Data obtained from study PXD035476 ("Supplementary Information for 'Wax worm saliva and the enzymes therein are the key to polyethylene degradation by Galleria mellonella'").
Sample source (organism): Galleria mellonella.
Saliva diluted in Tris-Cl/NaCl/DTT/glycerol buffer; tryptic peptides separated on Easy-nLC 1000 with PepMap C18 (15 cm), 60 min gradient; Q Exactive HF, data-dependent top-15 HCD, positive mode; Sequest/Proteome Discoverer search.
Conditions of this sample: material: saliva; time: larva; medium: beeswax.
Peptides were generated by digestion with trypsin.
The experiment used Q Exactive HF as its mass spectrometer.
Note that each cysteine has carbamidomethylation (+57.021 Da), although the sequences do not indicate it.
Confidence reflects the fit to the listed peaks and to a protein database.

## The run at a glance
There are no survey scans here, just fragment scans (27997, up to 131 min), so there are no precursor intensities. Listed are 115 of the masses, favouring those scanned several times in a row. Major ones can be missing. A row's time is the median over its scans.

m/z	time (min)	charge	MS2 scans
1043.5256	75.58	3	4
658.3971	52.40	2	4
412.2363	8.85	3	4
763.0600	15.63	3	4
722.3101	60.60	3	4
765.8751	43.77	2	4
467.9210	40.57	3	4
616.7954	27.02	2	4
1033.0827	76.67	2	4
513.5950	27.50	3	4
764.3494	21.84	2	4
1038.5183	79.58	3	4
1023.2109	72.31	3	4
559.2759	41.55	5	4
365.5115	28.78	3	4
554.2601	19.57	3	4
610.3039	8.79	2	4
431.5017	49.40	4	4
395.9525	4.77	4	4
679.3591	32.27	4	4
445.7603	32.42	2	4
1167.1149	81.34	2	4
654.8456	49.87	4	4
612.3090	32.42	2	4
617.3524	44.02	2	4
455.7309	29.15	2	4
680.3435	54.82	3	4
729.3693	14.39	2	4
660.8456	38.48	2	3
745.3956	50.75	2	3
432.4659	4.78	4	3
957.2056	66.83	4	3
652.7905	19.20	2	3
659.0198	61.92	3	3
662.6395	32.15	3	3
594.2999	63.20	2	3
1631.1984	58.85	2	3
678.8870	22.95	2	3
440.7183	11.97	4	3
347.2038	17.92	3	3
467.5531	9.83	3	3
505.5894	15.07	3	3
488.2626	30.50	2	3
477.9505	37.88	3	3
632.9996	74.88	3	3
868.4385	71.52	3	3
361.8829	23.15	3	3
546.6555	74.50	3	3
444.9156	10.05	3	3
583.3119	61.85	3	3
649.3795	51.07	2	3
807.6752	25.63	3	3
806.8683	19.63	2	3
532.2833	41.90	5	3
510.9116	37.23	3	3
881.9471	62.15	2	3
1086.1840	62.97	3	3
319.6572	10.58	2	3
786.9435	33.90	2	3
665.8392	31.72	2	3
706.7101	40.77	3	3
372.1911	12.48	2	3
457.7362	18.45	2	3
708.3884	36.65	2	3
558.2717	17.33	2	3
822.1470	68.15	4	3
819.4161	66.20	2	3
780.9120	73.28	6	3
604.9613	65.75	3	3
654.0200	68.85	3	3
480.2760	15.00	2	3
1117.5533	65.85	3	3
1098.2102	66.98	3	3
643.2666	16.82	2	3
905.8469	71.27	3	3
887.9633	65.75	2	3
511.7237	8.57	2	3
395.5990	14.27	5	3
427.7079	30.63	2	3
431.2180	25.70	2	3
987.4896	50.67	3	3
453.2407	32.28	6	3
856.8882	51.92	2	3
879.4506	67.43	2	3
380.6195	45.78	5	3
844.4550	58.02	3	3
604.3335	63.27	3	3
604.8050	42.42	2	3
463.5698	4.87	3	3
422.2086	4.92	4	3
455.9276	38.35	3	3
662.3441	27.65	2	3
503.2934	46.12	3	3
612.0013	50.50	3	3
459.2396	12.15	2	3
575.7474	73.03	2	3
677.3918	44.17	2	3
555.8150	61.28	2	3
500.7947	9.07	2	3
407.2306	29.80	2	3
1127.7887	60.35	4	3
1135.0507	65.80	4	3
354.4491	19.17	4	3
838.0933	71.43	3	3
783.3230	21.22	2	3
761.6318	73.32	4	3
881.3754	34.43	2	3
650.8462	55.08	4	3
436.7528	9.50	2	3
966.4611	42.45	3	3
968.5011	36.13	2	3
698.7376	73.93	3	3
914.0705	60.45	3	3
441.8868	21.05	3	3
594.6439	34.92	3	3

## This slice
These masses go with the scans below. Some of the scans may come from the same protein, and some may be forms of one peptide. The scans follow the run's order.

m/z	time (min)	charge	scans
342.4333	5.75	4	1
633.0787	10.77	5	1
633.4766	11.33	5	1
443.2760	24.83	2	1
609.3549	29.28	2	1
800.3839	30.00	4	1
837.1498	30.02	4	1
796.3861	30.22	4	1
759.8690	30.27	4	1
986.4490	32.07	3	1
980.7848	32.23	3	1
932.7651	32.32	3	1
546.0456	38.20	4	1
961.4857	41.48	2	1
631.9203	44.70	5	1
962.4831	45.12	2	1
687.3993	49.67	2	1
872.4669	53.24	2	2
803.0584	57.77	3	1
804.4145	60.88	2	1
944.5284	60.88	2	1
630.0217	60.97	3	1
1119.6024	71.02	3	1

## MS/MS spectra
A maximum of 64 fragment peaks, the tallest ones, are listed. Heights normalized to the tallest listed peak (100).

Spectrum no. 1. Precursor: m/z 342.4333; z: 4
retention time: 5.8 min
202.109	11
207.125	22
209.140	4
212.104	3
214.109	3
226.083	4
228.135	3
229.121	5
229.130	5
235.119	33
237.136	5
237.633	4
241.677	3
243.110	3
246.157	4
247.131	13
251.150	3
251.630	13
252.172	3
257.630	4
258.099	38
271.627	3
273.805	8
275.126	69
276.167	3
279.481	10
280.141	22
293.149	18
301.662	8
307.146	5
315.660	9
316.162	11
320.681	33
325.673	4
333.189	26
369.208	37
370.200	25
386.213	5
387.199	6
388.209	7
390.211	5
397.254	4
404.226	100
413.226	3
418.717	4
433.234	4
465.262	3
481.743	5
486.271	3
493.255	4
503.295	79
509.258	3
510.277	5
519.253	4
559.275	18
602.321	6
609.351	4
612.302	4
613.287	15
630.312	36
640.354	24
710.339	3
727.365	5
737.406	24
Possible identities:
  HHLNGAPHVASAR (confidence 99%)
Protein: Superoxide dismutase [Cu-Zn] (LOC113520242, A0ABM3MSD8)
Peak assignments:
y_2+	246.16
y_3+	333.19
y_4+	404.23
y_5+	503.30
y_6+	640.35
y_6++	320.68
y_7+	737.41
y_7++	369.21
y_9++	433.23
b_2+	275.13
b_3+	388.21
b_4++	251.63
b_5+	559.28
b_5++	280.14
b_6+	630.31
b_6++	315.66
b_7+	727.37
y_2-NH3+	229.13
y_3-NH3+	316.16
y_4-H2O+	386.21
y_4-NH3+	387.20
y_5-NH3+	486.27
y_10-NH3++	481.74
b_3-H2O+	370.20
b_5-NH3++	271.63
b_6-H2O+	612.30
b_6-NH3+	613.29
b_6-NH3++	307.15
b_7-NH3+	710.34
b_10-NH3++	509.26
a_2+	247.13
a_6+	602.32
int PH-CO	207.13
int HV-CO	209.14
int LN	228.14
int PH	235.12
int HV	237.14
int NGA	243.11
int HL	251.15

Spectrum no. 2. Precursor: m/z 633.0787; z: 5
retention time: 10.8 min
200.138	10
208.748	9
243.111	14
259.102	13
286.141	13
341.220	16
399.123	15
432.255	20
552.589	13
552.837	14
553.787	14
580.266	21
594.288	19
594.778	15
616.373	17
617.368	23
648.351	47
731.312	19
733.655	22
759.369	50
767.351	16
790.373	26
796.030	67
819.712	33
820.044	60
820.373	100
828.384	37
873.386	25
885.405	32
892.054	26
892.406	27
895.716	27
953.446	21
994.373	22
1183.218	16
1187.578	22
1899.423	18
Possible identities:
  GDLSNGCASTGAHYNPENQPHGHPDDKER at M+1 (confidence 75%)
  GDLSN(+0.98)GCASTGAHYNPENQPHGHPDDKER (confidence 10%)
A deamidated peptide is hard to tell from a heavier isotope of the unmodified one.
Protein: Superoxide dismutase [Cu-Zn] (LOC113520242, A0ABM3MSD8)
Peak assignments (first sequence):
y_3+	432.26
y_6+	759.37
y_8+	953.45
y_10+	1187.58
y_10++	594.29
y_14++	828.38
y_14+++	552.59
y_15++	885.41
y_21+++	796.03
y_22+++	819.71
y_24+++	892.05
b_3+	286.14
y_22+++ M+1	820.04
y_22+++ M+2	820.37

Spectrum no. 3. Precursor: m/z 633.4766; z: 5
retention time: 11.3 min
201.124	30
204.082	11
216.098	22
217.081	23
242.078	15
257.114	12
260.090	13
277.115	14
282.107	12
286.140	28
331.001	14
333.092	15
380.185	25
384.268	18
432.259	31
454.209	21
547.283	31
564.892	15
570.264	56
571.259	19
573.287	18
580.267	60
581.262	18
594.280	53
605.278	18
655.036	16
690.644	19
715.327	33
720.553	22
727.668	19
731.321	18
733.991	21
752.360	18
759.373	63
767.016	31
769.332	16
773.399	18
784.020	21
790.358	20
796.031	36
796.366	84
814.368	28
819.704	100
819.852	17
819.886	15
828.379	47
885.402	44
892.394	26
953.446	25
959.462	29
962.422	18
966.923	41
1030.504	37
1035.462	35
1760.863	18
Possible identities:
  GDLSN(+0.98)GCASTGAHYNPENQPHGHPDDKER at M+2 (confidence 90%)
Protein: Superoxide dismutase [Cu-Zn] (LOC113520242, A0ABM3MSD8)
Peak assignments:
y_3+	432.26
y_4+	547.28
y_6+	759.37
y_6++	380.19
y_8+	953.45
y_10++	594.28
y_12++	715.33
y_14++	828.38
y_15++	885.40
y_16++	966.92
y_17++	1035.46
y_17+++	690.64
y_20+++	767.02
y_21+++	796.03
y_22+++	819.70
b_3+	286.14
int LS	201.12
int SN(+0.98)G-H2O	242.08
int SN(+0.98)G	260.09
y_21+++ M+1	796.37

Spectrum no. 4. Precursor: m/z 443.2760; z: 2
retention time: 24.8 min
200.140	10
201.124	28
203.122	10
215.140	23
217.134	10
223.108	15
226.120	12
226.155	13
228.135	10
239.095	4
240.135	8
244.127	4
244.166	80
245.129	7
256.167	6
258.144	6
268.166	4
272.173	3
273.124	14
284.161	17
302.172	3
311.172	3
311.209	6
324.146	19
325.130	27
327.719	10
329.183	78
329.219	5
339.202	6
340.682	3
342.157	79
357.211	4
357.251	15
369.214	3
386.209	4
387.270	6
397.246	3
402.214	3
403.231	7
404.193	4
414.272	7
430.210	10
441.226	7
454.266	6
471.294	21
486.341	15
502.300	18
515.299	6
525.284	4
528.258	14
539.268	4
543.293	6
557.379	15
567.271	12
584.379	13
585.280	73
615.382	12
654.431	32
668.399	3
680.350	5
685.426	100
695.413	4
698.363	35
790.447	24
Possible identities:
  TVTINLPK (confidence 90%)
  TVTLNLPK (confidence 5%)
Mass alone cannot separate the I and L versions.
Protein: Aldehyde dehydrogenase X, mitochondrial-like (LOC113512477, A0A6J1WLD3)
Peak assignments (first sequence):
y_2+	244.17
y_3+	357.25
y_4+	471.29
y_5+	584.38
y_6+	685.43
b_2+	201.12
b_3+	302.17
y_2-H2O+	226.16
y_4-NH3+	454.27
y_6-NH3+	668.40
b_3-H2O+	284.16
b_4-H2O+	397.25
int TIN-H2O	311.17
int TIN	329.18

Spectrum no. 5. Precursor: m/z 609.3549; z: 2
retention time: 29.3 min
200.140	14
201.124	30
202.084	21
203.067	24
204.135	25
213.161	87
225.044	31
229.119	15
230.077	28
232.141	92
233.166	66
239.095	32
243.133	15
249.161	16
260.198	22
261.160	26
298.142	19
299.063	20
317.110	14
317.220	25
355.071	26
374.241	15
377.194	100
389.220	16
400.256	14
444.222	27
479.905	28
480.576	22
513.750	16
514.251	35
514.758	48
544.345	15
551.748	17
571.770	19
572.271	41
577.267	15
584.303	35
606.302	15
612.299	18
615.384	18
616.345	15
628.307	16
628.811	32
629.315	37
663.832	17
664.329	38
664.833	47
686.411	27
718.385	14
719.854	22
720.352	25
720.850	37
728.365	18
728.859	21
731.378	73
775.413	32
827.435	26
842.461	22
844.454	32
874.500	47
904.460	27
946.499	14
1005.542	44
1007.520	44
Possible identities:
  VIMSTAAAVNLK (confidence 99%)
Protein: Aldehyde dehydrogenase X, mitochondrial-like (LOC113512477, A0A6J1WLD3)
Peak assignments:
y_2+	260.20
y_3+	374.24
y_5+	544.35
y_6+	615.38
y_7+	686.41
y_9+	874.50
y_10+	1005.54
b_2+	213.16
b_9+	844.45

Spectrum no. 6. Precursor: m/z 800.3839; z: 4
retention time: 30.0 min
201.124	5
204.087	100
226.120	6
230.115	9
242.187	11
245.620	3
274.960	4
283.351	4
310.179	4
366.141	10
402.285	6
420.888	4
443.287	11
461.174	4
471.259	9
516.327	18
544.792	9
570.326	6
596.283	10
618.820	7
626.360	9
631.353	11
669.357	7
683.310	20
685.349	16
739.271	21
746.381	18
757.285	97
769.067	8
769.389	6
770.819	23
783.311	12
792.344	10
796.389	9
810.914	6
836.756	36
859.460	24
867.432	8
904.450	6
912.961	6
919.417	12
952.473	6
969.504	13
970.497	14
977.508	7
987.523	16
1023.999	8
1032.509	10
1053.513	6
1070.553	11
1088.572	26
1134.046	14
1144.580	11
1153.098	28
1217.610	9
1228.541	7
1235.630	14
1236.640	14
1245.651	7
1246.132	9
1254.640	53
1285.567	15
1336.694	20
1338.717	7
Possible identities:
  LKGGDVDGN(+892.32)ITFTQLDDNKVR at M+1 (confidence 90%)
Protein: Superoxide dismutase [Cu-Zn] (LOC113520242, A0ABM3MSD8)
Peak assignments:
y_3+	402.29
y_4+	516.33
y_5+	631.35
y_6+	746.38
y_7+	859.46
y_8+	987.52
y_9+	1088.57
y_9++	544.79
y_10+	1235.63
y_11+	1336.69
y_14++	810.91
y_19++	1032.51
b_2+	242.19
b_5+	471.26
b_6+	570.33
b_7+	685.35
b_10+	969.50
b_11+	1070.55
b_12+	1217.61
y_8-NH3+	970.50
y_19-NH3++	1024.00
b_11-NH3+	1053.51
HexNAc oxonium	204.09
HexHexNAc oxonium	366.14
Y0+++	769.07
Y1+++	836.76
Y2+++	904.45
Y0++	1153.10
Y1++	1254.64
int TQ	230.12
y_10+ M+1	1236.64

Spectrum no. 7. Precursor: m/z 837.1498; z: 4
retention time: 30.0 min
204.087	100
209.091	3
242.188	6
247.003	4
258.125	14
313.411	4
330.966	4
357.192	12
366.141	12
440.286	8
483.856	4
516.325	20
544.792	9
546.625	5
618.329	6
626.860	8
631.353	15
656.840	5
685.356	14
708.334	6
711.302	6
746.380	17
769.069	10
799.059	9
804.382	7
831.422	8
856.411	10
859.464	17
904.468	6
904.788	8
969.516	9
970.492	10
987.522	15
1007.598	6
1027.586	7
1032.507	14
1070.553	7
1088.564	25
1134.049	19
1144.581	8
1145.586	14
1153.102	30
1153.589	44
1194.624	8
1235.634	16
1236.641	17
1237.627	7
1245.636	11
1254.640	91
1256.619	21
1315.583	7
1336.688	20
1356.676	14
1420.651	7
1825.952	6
Possible identities:
  LKGGDVDGNITFTQLDDNKVR with an N-glycan of about 1038 Da, composition not settled, taking the precursor as the M+2 isotope peak (confidence 90%)
Protein: Superoxide dismutase [Cu-Zn] (LOC113520242, A0ABM3MSD8)
Peak assignments:
y_4+	516.33
y_5+	631.35
y_6+	746.38
y_7+	859.46
y_8+	987.52
y_9+	1088.56
y_9++	544.79
y_10+	1235.63
y_10++	618.33
y_11+	1336.69
y_19++	1032.51
b_2+	242.19
b_7+	685.36
b_9+	856.41
b_10+	969.52
b_11+	1070.55
y_8-NH3+	970.49
HexNAc oxonium	204.09
HexHexNAc oxonium	366.14
Y0+++	769.07
Y2+++	904.47
Y0++	1153.10
Y1++	1254.64
y_10+ M+1	1236.64

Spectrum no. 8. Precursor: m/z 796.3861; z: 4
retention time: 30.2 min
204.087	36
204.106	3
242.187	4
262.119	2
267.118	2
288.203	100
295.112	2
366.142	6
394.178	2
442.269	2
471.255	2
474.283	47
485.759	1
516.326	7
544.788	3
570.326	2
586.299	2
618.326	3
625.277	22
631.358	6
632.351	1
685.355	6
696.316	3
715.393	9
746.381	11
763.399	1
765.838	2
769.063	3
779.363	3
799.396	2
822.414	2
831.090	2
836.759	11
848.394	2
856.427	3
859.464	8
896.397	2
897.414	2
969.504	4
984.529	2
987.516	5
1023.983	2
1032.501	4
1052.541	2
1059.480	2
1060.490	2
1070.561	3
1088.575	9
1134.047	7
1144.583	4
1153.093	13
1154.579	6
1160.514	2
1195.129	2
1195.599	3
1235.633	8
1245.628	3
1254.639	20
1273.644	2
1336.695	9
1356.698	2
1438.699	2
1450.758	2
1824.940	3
Possible identities:
  LKGGDVDGNITFTQLDDNKVR plus an N-glycan near 876 Da; its composition is open, taking the precursor as the M+1 isotope peak (confidence 90%)
Protein: Superoxide dismutase [Cu-Zn] (LOC113520242, A0ABM3MSD8)
Peak assignments:
y_4+	516.33
y_5+	631.36
y_6+	746.38
y_7+	859.46
y_8+	987.52
y_9+	1088.58
y_9++	544.79
y_10+	1235.63
y_10++	618.33
y_11+	1336.70
y_19++	1032.50
b_2+	242.19
b_5+	471.26
b_6+	570.33
b_7+	685.36
b_9+	856.43
b_10+	969.50
b_11+	1070.56
y_8-NH3++	485.76
y_19-NH3++	1023.98
b_11-H2O+	1052.54
HexNAc oxonium	204.09
HexHexNAc oxonium	366.14
Y0+++	769.06
Y1+++	836.76
Y0++	1153.09
Y1++	1254.64

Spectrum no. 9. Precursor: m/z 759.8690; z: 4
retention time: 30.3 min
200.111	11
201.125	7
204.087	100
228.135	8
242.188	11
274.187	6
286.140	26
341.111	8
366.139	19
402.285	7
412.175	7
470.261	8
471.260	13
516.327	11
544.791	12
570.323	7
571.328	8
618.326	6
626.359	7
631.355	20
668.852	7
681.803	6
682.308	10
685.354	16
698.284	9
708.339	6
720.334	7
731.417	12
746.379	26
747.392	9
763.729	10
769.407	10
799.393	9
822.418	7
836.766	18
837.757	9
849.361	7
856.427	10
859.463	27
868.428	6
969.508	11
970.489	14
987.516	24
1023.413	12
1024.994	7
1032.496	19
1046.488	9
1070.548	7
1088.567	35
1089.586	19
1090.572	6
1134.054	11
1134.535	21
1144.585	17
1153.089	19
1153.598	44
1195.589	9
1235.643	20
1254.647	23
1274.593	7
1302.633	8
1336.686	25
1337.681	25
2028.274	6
Possible identities:
  LKGGDVDGN(+730.26)ITFTQLDDNKVR at M+1 (confidence 90%)
Protein: Superoxide dismutase [Cu-Zn] (LOC113520242, A0ABM3MSD8)
Peak assignments:
y_2+	274.19
y_3+	402.29
y_4+	516.33
y_5+	631.36
y_6+	746.38
y_7+	859.46
y_8+	987.52
y_9+	1088.57
y_9++	544.79
y_10+	1235.64
y_10++	618.33
y_11+	1336.69
y_11++	668.85
y_15++	868.43
y_19++	1032.50
b_2+	242.19
b_5+	471.26
b_6+	570.32
b_7+	685.35
b_9+	856.43
b_10+	969.51
b_11+	1070.55
y_8-NH3+	970.49
HexNAc oxonium	204.09
HexHexNAc oxonium	366.14
Y1+++	836.77
Y0++	1153.09
Y1++	1254.65
int NI	228.14
b_6+ M+1	571.33
Y0++ M+1	1153.60
y_11+ M+1	1337.68

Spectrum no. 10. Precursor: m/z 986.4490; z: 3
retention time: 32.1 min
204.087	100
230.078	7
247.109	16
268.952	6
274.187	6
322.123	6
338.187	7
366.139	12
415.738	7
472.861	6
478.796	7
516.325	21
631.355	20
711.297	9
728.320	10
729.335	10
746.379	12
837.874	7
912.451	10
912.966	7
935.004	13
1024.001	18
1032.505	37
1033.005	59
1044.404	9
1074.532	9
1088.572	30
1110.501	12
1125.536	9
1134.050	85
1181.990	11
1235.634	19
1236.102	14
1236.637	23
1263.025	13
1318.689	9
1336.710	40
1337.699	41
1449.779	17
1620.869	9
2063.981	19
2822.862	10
Possible identities:
  GGDVDGN(+892.32)ITFTQLDDNKVR at M+1 (confidence 90%)
Protein: Superoxide dismutase [Cu-Zn] (LOC113520242, A0ABM3MSD8)
Peak assignments:
y_2+	274.19
y_4+	516.33
y_5+	631.36
y_6+	746.38
y_9+	1088.57
y_10+	1235.63
y_12+	1449.78
b_3+	230.08
b_8+	728.32
y_11-H2O+	1318.69
b_8-NH3+	711.30
HexNAc oxonium	204.09
HexHexNAc oxonium	366.14
Y0++	1032.51
Y1++	1134.05
Y0+	2063.98
Y0++ M+1	1033.01
y_10+ M+1	1236.64

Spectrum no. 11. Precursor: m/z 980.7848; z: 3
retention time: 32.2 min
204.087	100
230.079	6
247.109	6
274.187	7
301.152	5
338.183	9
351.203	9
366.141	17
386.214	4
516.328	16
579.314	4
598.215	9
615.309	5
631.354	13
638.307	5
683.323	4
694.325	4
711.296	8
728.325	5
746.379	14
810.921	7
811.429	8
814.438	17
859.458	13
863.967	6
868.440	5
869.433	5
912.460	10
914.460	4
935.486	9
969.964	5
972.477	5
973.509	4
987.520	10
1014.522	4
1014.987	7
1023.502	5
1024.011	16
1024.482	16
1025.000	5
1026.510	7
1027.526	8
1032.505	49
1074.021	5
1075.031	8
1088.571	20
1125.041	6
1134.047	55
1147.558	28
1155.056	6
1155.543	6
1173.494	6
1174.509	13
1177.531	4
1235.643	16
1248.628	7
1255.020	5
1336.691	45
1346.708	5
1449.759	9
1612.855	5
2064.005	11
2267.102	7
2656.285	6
Possible identities:
  GGDVDGNITFTQLDDNKVR plus an N-glycan near 876 Da; its composition is open (confidence 90%)
Protein: Superoxide dismutase [Cu-Zn] (LOC113520242, A0ABM3MSD8)
Peak assignments:
y_2+	274.19
y_4+	516.33
y_5+	631.35
y_6+	746.38
y_7+	859.46
y_8+	987.52
y_9+	1088.57
y_10+	1235.64
y_11+	1336.69
y_12+	1449.76
y_14++	810.92
y_15++	868.44
b_3+	230.08
b_8+	728.33
b_7-NH3+	598.22
b_8-NH3+	711.30
HexNAc oxonium	204.09
HexHexNAc oxonium	366.14
Y0++	1032.51
Y1++	1134.05
Y0+	2064.01
Y1+	2267.10
y_14++ M+1	811.43

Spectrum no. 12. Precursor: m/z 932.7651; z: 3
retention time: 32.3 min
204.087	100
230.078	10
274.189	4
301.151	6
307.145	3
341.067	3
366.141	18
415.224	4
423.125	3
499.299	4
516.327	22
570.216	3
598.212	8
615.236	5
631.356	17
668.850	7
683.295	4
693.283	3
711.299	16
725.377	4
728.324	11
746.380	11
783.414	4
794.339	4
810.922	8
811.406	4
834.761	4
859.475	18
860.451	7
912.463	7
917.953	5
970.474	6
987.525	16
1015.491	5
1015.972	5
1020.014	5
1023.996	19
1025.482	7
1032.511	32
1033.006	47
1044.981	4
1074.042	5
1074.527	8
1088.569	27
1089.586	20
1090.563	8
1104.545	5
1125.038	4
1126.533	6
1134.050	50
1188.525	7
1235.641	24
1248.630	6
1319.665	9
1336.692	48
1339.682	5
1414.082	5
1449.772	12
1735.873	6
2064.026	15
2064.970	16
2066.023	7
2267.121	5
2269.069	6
Possible identities:
  GGDVDGN(+730.26)ITFTQLDDNKVR at M+2 (confidence 90%)
Protein: Superoxide dismutase [Cu-Zn] (LOC113520242, A0ABM3MSD8)
Peak assignments:
y_2+	274.19
y_4+	516.33
y_5+	631.36
y_6+	746.38
y_8+	987.53
y_9+	1088.57
y_10+	1235.64
y_11+	1336.69
y_11++	668.85
y_12+	1449.77
y_14++	810.92
y_15+	1735.87
b_3+	230.08
b_7+	615.24
b_8+	728.32
y_4-NH3+	499.30
y_11-NH3+	1319.67
b_7-NH3+	598.21
b_8-NH3+	711.30
b_12-NH3+	1188.53
HexNAc oxonium	204.09
HexHexNAc oxonium	366.14
Y0++	1032.51
Y1++	1134.05
Y0+	2064.03
Y0++ M+1	1033.01

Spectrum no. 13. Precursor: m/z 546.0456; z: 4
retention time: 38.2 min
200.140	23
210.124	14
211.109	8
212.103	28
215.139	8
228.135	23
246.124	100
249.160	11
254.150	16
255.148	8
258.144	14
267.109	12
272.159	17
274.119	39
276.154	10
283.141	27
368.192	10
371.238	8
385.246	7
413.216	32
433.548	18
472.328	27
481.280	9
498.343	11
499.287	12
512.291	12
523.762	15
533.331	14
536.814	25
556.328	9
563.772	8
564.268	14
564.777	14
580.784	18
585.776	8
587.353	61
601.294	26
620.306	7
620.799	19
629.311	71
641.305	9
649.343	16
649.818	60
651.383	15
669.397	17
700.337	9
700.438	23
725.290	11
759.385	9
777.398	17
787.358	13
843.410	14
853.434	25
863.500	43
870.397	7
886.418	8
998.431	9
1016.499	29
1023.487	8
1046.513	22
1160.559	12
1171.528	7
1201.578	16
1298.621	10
Possible identities:
  VQGTIIGLTPGQYGFHVHEK (confidence 99%)
Protein: Superoxide dismutase [Cu-Zn] (LOC113520242, A0ABM3MSD8)
Peak assignments:
y_2+	276.15
y_3+	413.22
y_5+	649.34
y_7+	853.43
y_8+	1016.50
y_10+	1201.58
y_10++	601.29
y_11+	1298.62
y_11++	649.82
y_11+++	433.55
y_12++	700.34
b_2+	228.14
b_5+	499.29
b_7+	669.40
y_2-H2O+	258.14
y_9-H2O++	563.77
y_9-NH3++	564.27
y_11-NH3++	641.31
b_2-H2O+	210.12
b_2-NH3+	211.11
b_4-H2O+	368.19
b_5-H2O+	481.28
b_7-H2O+	651.38
a_2+	200.14
int GTI-H2O	254.15
int GTI	272.16
int PGQ	283.14
int GTII	385.25
Another precursor seems to contribute: QVYLDALLR, charge 2, m/z 545.82; its peaks: y_4+ 472.33, y_5+ 587.35, y_6+ 700.44, y_7+ 863.50

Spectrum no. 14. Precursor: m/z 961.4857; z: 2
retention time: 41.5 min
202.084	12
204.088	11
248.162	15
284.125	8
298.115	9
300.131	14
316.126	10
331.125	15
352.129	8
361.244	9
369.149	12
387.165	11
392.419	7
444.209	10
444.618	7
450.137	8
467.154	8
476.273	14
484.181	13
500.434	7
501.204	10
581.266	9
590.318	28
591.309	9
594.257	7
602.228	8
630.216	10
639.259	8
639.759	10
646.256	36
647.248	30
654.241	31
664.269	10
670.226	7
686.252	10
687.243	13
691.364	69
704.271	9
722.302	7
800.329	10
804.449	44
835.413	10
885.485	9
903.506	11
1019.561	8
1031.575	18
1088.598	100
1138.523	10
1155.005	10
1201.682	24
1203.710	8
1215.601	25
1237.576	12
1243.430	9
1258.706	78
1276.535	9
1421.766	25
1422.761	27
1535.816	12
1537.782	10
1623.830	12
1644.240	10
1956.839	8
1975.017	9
Possible identities:
  ANNSNYGLGAGVITNDITK (confidence 99%)
Protein: Aldehyde dehydrogenase X, mitochondrial-like (LOC113512477, A0A6J1WLD3)
Peak assignments:
y_2+	248.16
y_3+	361.24
y_4+	476.27
y_5+	590.32
y_6+	691.36
y_7+	804.45
y_10+	1031.58
y_11+	1088.60
y_12+	1201.68
y_13+	1258.71
y_14+	1421.77
y_15+	1535.82
b_3+	300.13
b_4+	387.17
b_5+	501.20
b_6+	664.27
b_4-H2O+	369.15
b_5-NH3+	484.18
b_6-H2O+	646.26
b_6-NH3+	647.25
b_7-NH3+	704.27
int NS	202.08
int NNS-H2O	298.12
int NNS	316.13
int TND	331.13
int ITND	444.21
y_14+ M+1	1422.76

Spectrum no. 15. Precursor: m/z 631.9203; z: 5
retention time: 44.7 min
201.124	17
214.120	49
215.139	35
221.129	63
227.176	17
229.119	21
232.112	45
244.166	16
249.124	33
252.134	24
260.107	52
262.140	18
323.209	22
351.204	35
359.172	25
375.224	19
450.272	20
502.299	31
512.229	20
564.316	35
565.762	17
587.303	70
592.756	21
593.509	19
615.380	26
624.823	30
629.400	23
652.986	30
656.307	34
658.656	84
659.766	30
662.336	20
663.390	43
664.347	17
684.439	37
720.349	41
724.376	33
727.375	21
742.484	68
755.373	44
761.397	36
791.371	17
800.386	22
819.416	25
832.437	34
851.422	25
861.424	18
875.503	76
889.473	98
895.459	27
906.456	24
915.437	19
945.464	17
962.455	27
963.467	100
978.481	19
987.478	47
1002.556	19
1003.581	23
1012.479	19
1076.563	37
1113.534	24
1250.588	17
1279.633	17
Possible identities:
  EAGFPPGVVN(+0.98)VIPGYGHTAGSAITHHPDIDK at M+1 (confidence 85%)
  EAGFPPGVVNVIPGYGHTAGSAITHHPDIDK at M+2 (confidence 5%)
A deamidated peptide is hard to tell from a heavier isotope of the unmodified one.
Protein: Aldehyde dehydrogenase X, mitochondrial-like (LOC113512477, A0A6J1WLD3)
Peak assignments (first sequence):
y_2+	262.14
y_3+	375.22
y_5+	587.30
y_7+	861.42
y_8+	962.46
y_15++	800.39
y_19++	987.48
y_19+++	658.66
b_7+	656.31
b_8+	755.37
y_19-H2O++	978.48
a_8+	727.38
int PPG	252.13
int PPGV	351.20
int PPGVV	450.27
int PGYGH	512.23
y_8+ M+1	963.47

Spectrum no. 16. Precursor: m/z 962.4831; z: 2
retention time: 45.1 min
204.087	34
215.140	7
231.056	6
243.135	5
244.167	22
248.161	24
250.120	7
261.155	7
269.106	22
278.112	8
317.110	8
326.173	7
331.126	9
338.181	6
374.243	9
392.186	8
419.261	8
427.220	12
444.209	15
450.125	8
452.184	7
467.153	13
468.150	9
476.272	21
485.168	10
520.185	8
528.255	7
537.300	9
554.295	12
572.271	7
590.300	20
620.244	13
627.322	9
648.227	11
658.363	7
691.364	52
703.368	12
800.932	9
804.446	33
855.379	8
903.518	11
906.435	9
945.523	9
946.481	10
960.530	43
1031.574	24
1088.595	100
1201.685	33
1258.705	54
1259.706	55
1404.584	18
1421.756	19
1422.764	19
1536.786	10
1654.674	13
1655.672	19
Possible identities:
  AN(+0.98)NSNYGLGAGVITNDITK at M+1 (confidence 40%)
  ANN(+0.98)SNYGLGAGVITNDITK at M+1 (confidence 25%)
  ANNSN(+0.98)YGLGAGVITNDITK at M+1 (confidence 20%)
Protein: Aldehyde dehydrogenase X, mitochondrial-like (LOC113512477, A0A6J1WLD3)
Peak assignments (first sequence):
y_2+	248.16
y_4+	476.27
y_6+	691.36
y_7+	804.45
y_8+	903.52
y_9+	960.53
y_10+	1031.57
y_11+	1088.60
y_12+	1201.69
y_13+	1258.71
y_14+	1421.76
b_5-NH3+	485.17
b_6-NH3+	648.23
int IT	215.14
int NY-CO	250.12
int NY	278.11
int N(+0.98)NS	317.11
int TND	331.13
int ITND	444.21
y_13+ M+1	1259.71
y_14+ M+1	1422.76

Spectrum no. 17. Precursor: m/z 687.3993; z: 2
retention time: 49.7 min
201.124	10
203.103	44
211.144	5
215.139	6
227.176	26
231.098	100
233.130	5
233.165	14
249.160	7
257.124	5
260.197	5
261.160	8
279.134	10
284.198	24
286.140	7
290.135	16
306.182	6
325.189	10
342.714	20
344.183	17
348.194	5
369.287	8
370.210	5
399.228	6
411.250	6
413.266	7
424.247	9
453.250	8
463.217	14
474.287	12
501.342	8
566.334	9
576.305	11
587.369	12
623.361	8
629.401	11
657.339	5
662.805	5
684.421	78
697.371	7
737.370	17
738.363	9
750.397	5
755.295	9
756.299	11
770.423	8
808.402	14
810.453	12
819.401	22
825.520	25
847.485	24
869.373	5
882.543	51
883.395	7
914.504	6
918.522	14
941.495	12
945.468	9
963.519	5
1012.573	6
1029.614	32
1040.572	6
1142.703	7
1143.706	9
Possible identities:
  TEIFGPVQQIIK at M+1 (confidence 99%)
Protein: a variant or close relative of Aldehyde dehydrogenase X, mitochondrial-like (LOC113512477, A0A6J1WLD3)
Peak assignments:
y_2+	260.20
y_4+	501.34
y_5+	629.40
y_7+	825.52
y_7++	413.27
y_8+	882.54
y_9+	1029.61
y_10+	1142.70
b_2+	231.10
b_3+	344.18
a_2+	203.10
int PVQ	325.19
int QQI	370.21
int PVQQ	453.25
int PVQQI	566.33
y_10+ M+1	1143.71

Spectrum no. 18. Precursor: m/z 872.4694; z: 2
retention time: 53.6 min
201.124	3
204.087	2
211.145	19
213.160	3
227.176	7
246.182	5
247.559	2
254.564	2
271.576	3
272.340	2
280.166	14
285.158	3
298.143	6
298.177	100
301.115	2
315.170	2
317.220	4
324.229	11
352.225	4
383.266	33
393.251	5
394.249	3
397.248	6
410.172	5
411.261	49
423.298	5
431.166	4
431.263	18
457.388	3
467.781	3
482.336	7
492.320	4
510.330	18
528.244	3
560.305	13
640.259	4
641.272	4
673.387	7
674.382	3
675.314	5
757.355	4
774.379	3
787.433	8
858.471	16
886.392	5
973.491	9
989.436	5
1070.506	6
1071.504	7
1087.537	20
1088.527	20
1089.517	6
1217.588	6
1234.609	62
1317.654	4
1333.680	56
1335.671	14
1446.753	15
Possible identities:
  SPLIVFNDANLENAVK (confidence 99%)
Protein: Aldehyde dehydrogenase X, mitochondrial-like (LOC113512477, A0A6J1WLD3)
Peak assignments:
y_2+	246.18
y_3+	317.22
y_4+	431.26
y_5+	560.31
y_6+	673.39
y_7+	787.43
y_8+	858.47
y_9+	973.49
y_10+	1087.54
y_11+	1234.61
y_12+	1333.68
y_13+	1446.75
b_3+	298.18
b_4+	411.26
b_5+	510.33
y_10-NH3+	1070.51
y_11-NH3+	1217.59
b_3-H2O+	280.17
b_4-H2O+	393.25
b_5-H2O+	492.32
a_4+	383.27
a_5+	482.34
int PL	211.15
int IV	213.16
int LI	227.18
int NAV	285.16
int NDA	301.12
int PLI	324.23
int PLIV	423.30
y_10-NH3+ M+1	1071.50

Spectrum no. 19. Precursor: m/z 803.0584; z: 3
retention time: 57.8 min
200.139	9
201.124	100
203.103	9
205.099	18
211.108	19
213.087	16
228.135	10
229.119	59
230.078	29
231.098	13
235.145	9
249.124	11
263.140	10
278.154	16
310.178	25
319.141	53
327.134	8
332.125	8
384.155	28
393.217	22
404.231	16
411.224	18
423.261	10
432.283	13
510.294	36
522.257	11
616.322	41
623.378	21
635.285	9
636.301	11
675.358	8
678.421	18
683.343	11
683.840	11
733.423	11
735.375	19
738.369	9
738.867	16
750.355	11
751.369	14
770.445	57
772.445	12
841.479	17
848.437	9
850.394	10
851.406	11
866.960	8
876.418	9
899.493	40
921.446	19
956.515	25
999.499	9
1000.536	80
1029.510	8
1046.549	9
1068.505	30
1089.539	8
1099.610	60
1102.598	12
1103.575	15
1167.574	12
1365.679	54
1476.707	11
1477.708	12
Possible identities:
  FGNIGYYVQPTVFADVKDDMK (confidence 90%)
Protein: Aldehyde dehydrogenase X, mitochondrial-like (LOC113512477, A0A6J1WLD3)
Peak assignments:
y_2+	278.15
y_5+	636.30
y_6+	735.38
y_7+	850.39
y_8+	921.45
y_9+	1068.51
y_10+	1167.57
y_12+	1365.68
y_12++	683.34
b_2+	205.10
b_3+	319.14
y_13-NH3+	1476.71
y_13-H2O++	738.37
y_13-NH3++	738.87
b_6-NH3+	635.29
b_18-NH3++	999.50
int GYY	384.16
y_12++ M+1	683.84
y_13-NH3+ M+1	1477.71

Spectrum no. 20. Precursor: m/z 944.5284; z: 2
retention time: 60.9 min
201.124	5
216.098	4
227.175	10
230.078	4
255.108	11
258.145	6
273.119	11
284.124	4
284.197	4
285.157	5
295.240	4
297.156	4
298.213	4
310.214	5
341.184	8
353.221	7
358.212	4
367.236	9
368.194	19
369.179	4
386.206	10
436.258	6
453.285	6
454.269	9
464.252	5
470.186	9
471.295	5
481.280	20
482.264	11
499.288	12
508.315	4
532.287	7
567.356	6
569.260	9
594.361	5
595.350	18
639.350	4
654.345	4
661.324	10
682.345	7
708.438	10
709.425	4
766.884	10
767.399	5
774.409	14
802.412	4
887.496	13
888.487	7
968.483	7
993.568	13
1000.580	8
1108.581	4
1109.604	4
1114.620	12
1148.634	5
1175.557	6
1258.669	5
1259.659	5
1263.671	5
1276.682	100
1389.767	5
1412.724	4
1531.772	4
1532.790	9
Possible identities:
  ILGNTIPADGEVLSFTLK (confidence 99%)
Protein: Aldehyde dehydrogenase X, mitochondrial-like (LOC113512477, A0A6J1WLD3)
Peak assignments:
y_4+	508.32
y_5+	595.35
y_6+	708.44
y_9+	993.57
y_10+	1108.58
y_12+	1276.68
y_13+	1389.77
b_2+	227.18
b_3+	284.20
b_5+	499.29
b_7+	709.43
y_12-H2O+	1258.67
y_12-NH3+	1259.66
b_5-H2O+	481.28
b_5-NH3+	482.26
b_6-H2O+	594.36
a_5+	471.30
int LS	201.12
int NT	216.10
int GNT-H2O	255.11
int GNT	273.12
int PAD	284.12
int LGN	285.16
int LGNT	386.21
int PADGE	470.19
int PADGEV	569.26
Another precursor seems to contribute: ALLSVGGDADNDDANKYNLLLESAQAR, charge 3, m/z 945.14; its peaks: b_3+ 298.21, y_5+ 532.29, y_6+ 661.32, y_7+ 774.41, y_8+ 887.50, y_9+ 1000.58, y_10+ 1114.62

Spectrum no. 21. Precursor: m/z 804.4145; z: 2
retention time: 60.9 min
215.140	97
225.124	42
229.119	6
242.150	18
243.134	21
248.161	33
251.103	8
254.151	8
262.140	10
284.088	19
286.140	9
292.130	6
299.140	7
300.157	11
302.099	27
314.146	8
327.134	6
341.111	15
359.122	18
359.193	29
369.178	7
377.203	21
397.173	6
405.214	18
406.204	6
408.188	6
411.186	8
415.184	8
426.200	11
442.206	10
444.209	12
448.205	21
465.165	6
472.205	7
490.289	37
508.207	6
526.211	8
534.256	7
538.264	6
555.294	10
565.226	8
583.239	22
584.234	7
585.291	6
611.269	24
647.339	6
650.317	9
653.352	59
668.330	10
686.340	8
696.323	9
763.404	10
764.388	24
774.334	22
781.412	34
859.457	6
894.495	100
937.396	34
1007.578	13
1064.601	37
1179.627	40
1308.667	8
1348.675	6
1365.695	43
Possible identities:
  ELGEDGILQYLETK (confidence 99%)
Protein: Aldehyde dehydrogenase X, mitochondrial-like (LOC113512477, A0A6J1WLD3)
Peak assignments:
y_2+	248.16
y_3+	377.20
y_4+	490.29
y_5+	653.35
y_6+	781.41
y_7+	894.50
y_8+	1007.58
y_9+	1064.60
y_10+	1179.63
y_11+	1308.67
y_12+	1365.70
b_2+	243.13
b_3+	300.16
y_3-H2O+	359.19
y_6-H2O+	763.40
y_6-NH3+	764.39
y_12-NH3+	1348.68
b_2-H2O+	225.12
b_4-H2O+	411.19
b_5-H2O+	526.21
b_6-H2O+	583.24
b_7-H2O+	696.32
a_2+	215.14
int LQ	242.15
int GED-H2O	284.09
int DGI	286.14
int QY	292.13
int GED	302.10
int GEDG	359.12
int LQY	405.21
int LGED	415.18
int QYLE	534.26
Another precursor seems to contribute: NAQQLVLDYSDNIYYYGEDK, charge 3, m/z 804.38; its peaks: y_2+ 262.14, b_3+ 314.15, b_4+ 442.21, y_4+ 448.21, b_5+ 555.29, y_5+ 611.27, y_6+ 774.33, y_7+ 937.40

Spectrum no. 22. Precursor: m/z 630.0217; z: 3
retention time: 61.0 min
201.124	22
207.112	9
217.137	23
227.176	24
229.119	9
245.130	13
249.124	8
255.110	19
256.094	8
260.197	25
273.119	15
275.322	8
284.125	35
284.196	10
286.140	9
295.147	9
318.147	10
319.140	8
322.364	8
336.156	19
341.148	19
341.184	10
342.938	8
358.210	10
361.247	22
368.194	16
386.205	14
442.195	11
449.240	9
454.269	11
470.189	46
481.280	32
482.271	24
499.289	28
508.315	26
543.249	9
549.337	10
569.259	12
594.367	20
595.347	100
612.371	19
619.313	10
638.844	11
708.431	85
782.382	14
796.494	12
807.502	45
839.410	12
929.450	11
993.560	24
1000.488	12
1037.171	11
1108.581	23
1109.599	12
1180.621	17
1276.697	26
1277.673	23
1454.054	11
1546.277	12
The same neutral mass as scan 20, in a different charge state and at about the same time. The peaks in common include that scan's b_3+, b_5+, y_4+, y_5+, y_6+, y_9+, y_10+ and y_12+.
Possible identities:
  ILGNTIPADGEVLSFTLK (confidence 99%)
Protein: Aldehyde dehydrogenase X, mitochondrial-like (LOC113512477, A0A6J1WLD3)
Peak assignments:
y_2+	260.20
y_3+	361.25
y_4+	508.32
y_5+	595.35
y_6+	708.43
y_7+	807.50
y_9+	993.56
y_10+	1108.58
y_12+	1276.70
y_12++	638.84
b_2+	227.18
b_3+	284.20
b_5+	499.29
b_6+	612.37
b_12+	1180.62
b_5-H2O+	481.28
b_6-H2O+	594.37
int LS	201.12
int EV	229.12
int FT	249.12
int GNT-H2O	255.11
int GNT	273.12
int PAD	284.13
int GEV	286.14
int SFT-H2O	318.15
int SFT	336.16
int PADG	341.15
int LGNT	386.21
int LSFT	449.24
int PADGE	470.19
int PADGEV	569.26

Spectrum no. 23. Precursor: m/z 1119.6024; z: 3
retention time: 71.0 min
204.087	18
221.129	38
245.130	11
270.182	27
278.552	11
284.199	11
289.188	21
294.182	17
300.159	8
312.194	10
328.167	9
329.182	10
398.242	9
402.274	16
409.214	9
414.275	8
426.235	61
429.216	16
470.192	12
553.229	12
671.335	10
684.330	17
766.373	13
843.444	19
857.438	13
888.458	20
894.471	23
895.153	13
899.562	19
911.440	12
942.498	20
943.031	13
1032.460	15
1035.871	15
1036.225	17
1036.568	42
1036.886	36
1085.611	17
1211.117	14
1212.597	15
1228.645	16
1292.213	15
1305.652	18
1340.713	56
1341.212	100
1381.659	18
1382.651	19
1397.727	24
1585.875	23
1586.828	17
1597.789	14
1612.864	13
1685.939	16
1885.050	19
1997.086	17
Possible identities:
  TFPTINPQDETIIAQVAEGDKADVDLAVIAAK at M+3 (confidence 90%)
Protein: Aldehyde dehydrogenase X, mitochondrial-like (LOC113512477, A0A6J1WLD3)
Peak assignments:
y_3+	289.19
y_4+	402.27
y_9+	899.56
y_11+	1085.61
y_19++	942.50
y_20+	1997.09
y_26++	1340.71
y_27++	1397.73
b_3-H2O+	328.17
b_4-H2O+	429.22
a_2+	221.13
int LAV	284.20
int PTI-H2O	294.18
int PTI	312.19
int TIN	329.18
int PTIN	426.24
int PQDE	470.19
y_26++ M+1	1341.21

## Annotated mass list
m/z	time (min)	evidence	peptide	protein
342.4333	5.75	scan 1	HHLNGAPHVASAR	Superoxide dismutase [Cu-Zn] (A0ABM3MSD8)
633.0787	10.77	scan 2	GDLSNGCASTGAHYNPENQPHGHPDDKER at M+1 (uncertain)	Superoxide dismutase [Cu-Zn] (A0ABM3MSD8)
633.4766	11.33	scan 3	GDLSN(+0.98)GCASTGAHYNPENQPHGHPDDKER at M+2	Superoxide dismutase [Cu-Zn] (A0ABM3MSD8)
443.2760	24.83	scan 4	TVTINLPK	Aldehyde dehydrogenase X, mitochondrial-like (A0A6J1WLD3)
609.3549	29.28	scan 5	VIMSTAAAVNLK	Aldehyde dehydrogenase X, mitochondrial-like (A0A6J1WLD3)
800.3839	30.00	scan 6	LKGGDVDGN(+892.32)ITFTQLDDNKVR at M+1	Superoxide dismutase [Cu-Zn] (A0ABM3MSD8)
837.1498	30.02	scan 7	LKGGDVDGNITFTQLDDNKVR plus an N-glycan near 1038 Da; its composition is open, taking the precursor as the M+2 isotope peak	Superoxide dismutase [Cu-Zn] (A0ABM3MSD8)
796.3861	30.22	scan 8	LKGGDVDGNITFTQLDDNKVR, glycosylated (about 876 Da of glycan, composition uncertain), taking the precursor as the M+1 isotope peak	Superoxide dismutase [Cu-Zn] (A0ABM3MSD8)
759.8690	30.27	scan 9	LKGGDVDGN(+730.26)ITFTQLDDNKVR at M+1	Superoxide dismutase [Cu-Zn] (A0ABM3MSD8)
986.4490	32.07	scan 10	GGDVDGN(+892.32)ITFTQLDDNKVR at M+1	Superoxide dismutase [Cu-Zn] (A0ABM3MSD8)
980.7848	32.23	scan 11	GGDVDGNITFTQLDDNKVR, glycosylated (about 876 Da of glycan, composition uncertain)	Superoxide dismutase [Cu-Zn] (A0ABM3MSD8)
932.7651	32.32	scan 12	GGDVDGN(+730.26)ITFTQLDDNKVR at M+2	Superoxide dismutase [Cu-Zn] (A0ABM3MSD8)
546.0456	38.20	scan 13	VQGTIIGLTPGQYGFHVHEK	Superoxide dismutase [Cu-Zn] (A0ABM3MSD8)
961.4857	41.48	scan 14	ANNSNYGLGAGVITNDITK	Aldehyde dehydrogenase X, mitochondrial-like (A0A6J1WLD3)
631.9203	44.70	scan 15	EAGFPPGVVN(+0.98)VIPGYGHTAGSAITHHPDIDK at M+1	Aldehyde dehydrogenase X, mitochondrial-like (A0A6J1WLD3)
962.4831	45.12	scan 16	AN(+0.98)NSNYGLGAGVITNDITK at M+1 (uncertain)	Aldehyde dehydrogenase X, mitochondrial-like (A0A6J1WLD3)
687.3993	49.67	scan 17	TEIFGPVQQIIK at M+1	a variant or close relative of Aldehyde dehydrogenase X, mitochondrial-like (A0A6J1WLD3)
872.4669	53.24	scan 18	SPLIVFNDANLENAVK	Aldehyde dehydrogenase X, mitochondrial-like (A0A6J1WLD3)
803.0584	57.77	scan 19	FGNIGYYVQPTVFADVKDDMK	Aldehyde dehydrogenase X, mitochondrial-like (A0A6J1WLD3)
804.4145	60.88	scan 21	ELGEDGILQYLETK	Aldehyde dehydrogenase X, mitochondrial-like (A0A6J1WLD3)
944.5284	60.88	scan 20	ILGNTIPADGEVLSFTLK	Aldehyde dehydrogenase X, mitochondrial-like (A0A6J1WLD3)
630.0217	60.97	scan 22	ILGNTIPADGEVLSFTLK	Aldehyde dehydrogenase X, mitochondrial-like (A0A6J1WLD3)
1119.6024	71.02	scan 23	TFPTINPQDETIIAQVAEGDKADVDLAVIAAK at M+3	Aldehyde dehydrogenase X, mitochondrial-like (A0A6J1WLD3)

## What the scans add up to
- Scans 1, 2, 3, 6, 7, 8, 9, 10, 11, 12 and 13: 5 peptides of Superoxide dismutase [Cu-Zn] (LOC113520242, A0ABM3MSD8). These scans cover residues 19-101 of its 204 residues.
- Scans 4, 5, 14, 15, 16, 17, 18, 19, 20, 21, 22 and 23: 10 peptides of Aldehyde dehydrogenase X, mitochondrial-like (LOC113512477, A0A6J1WLD3) or of its close relatives.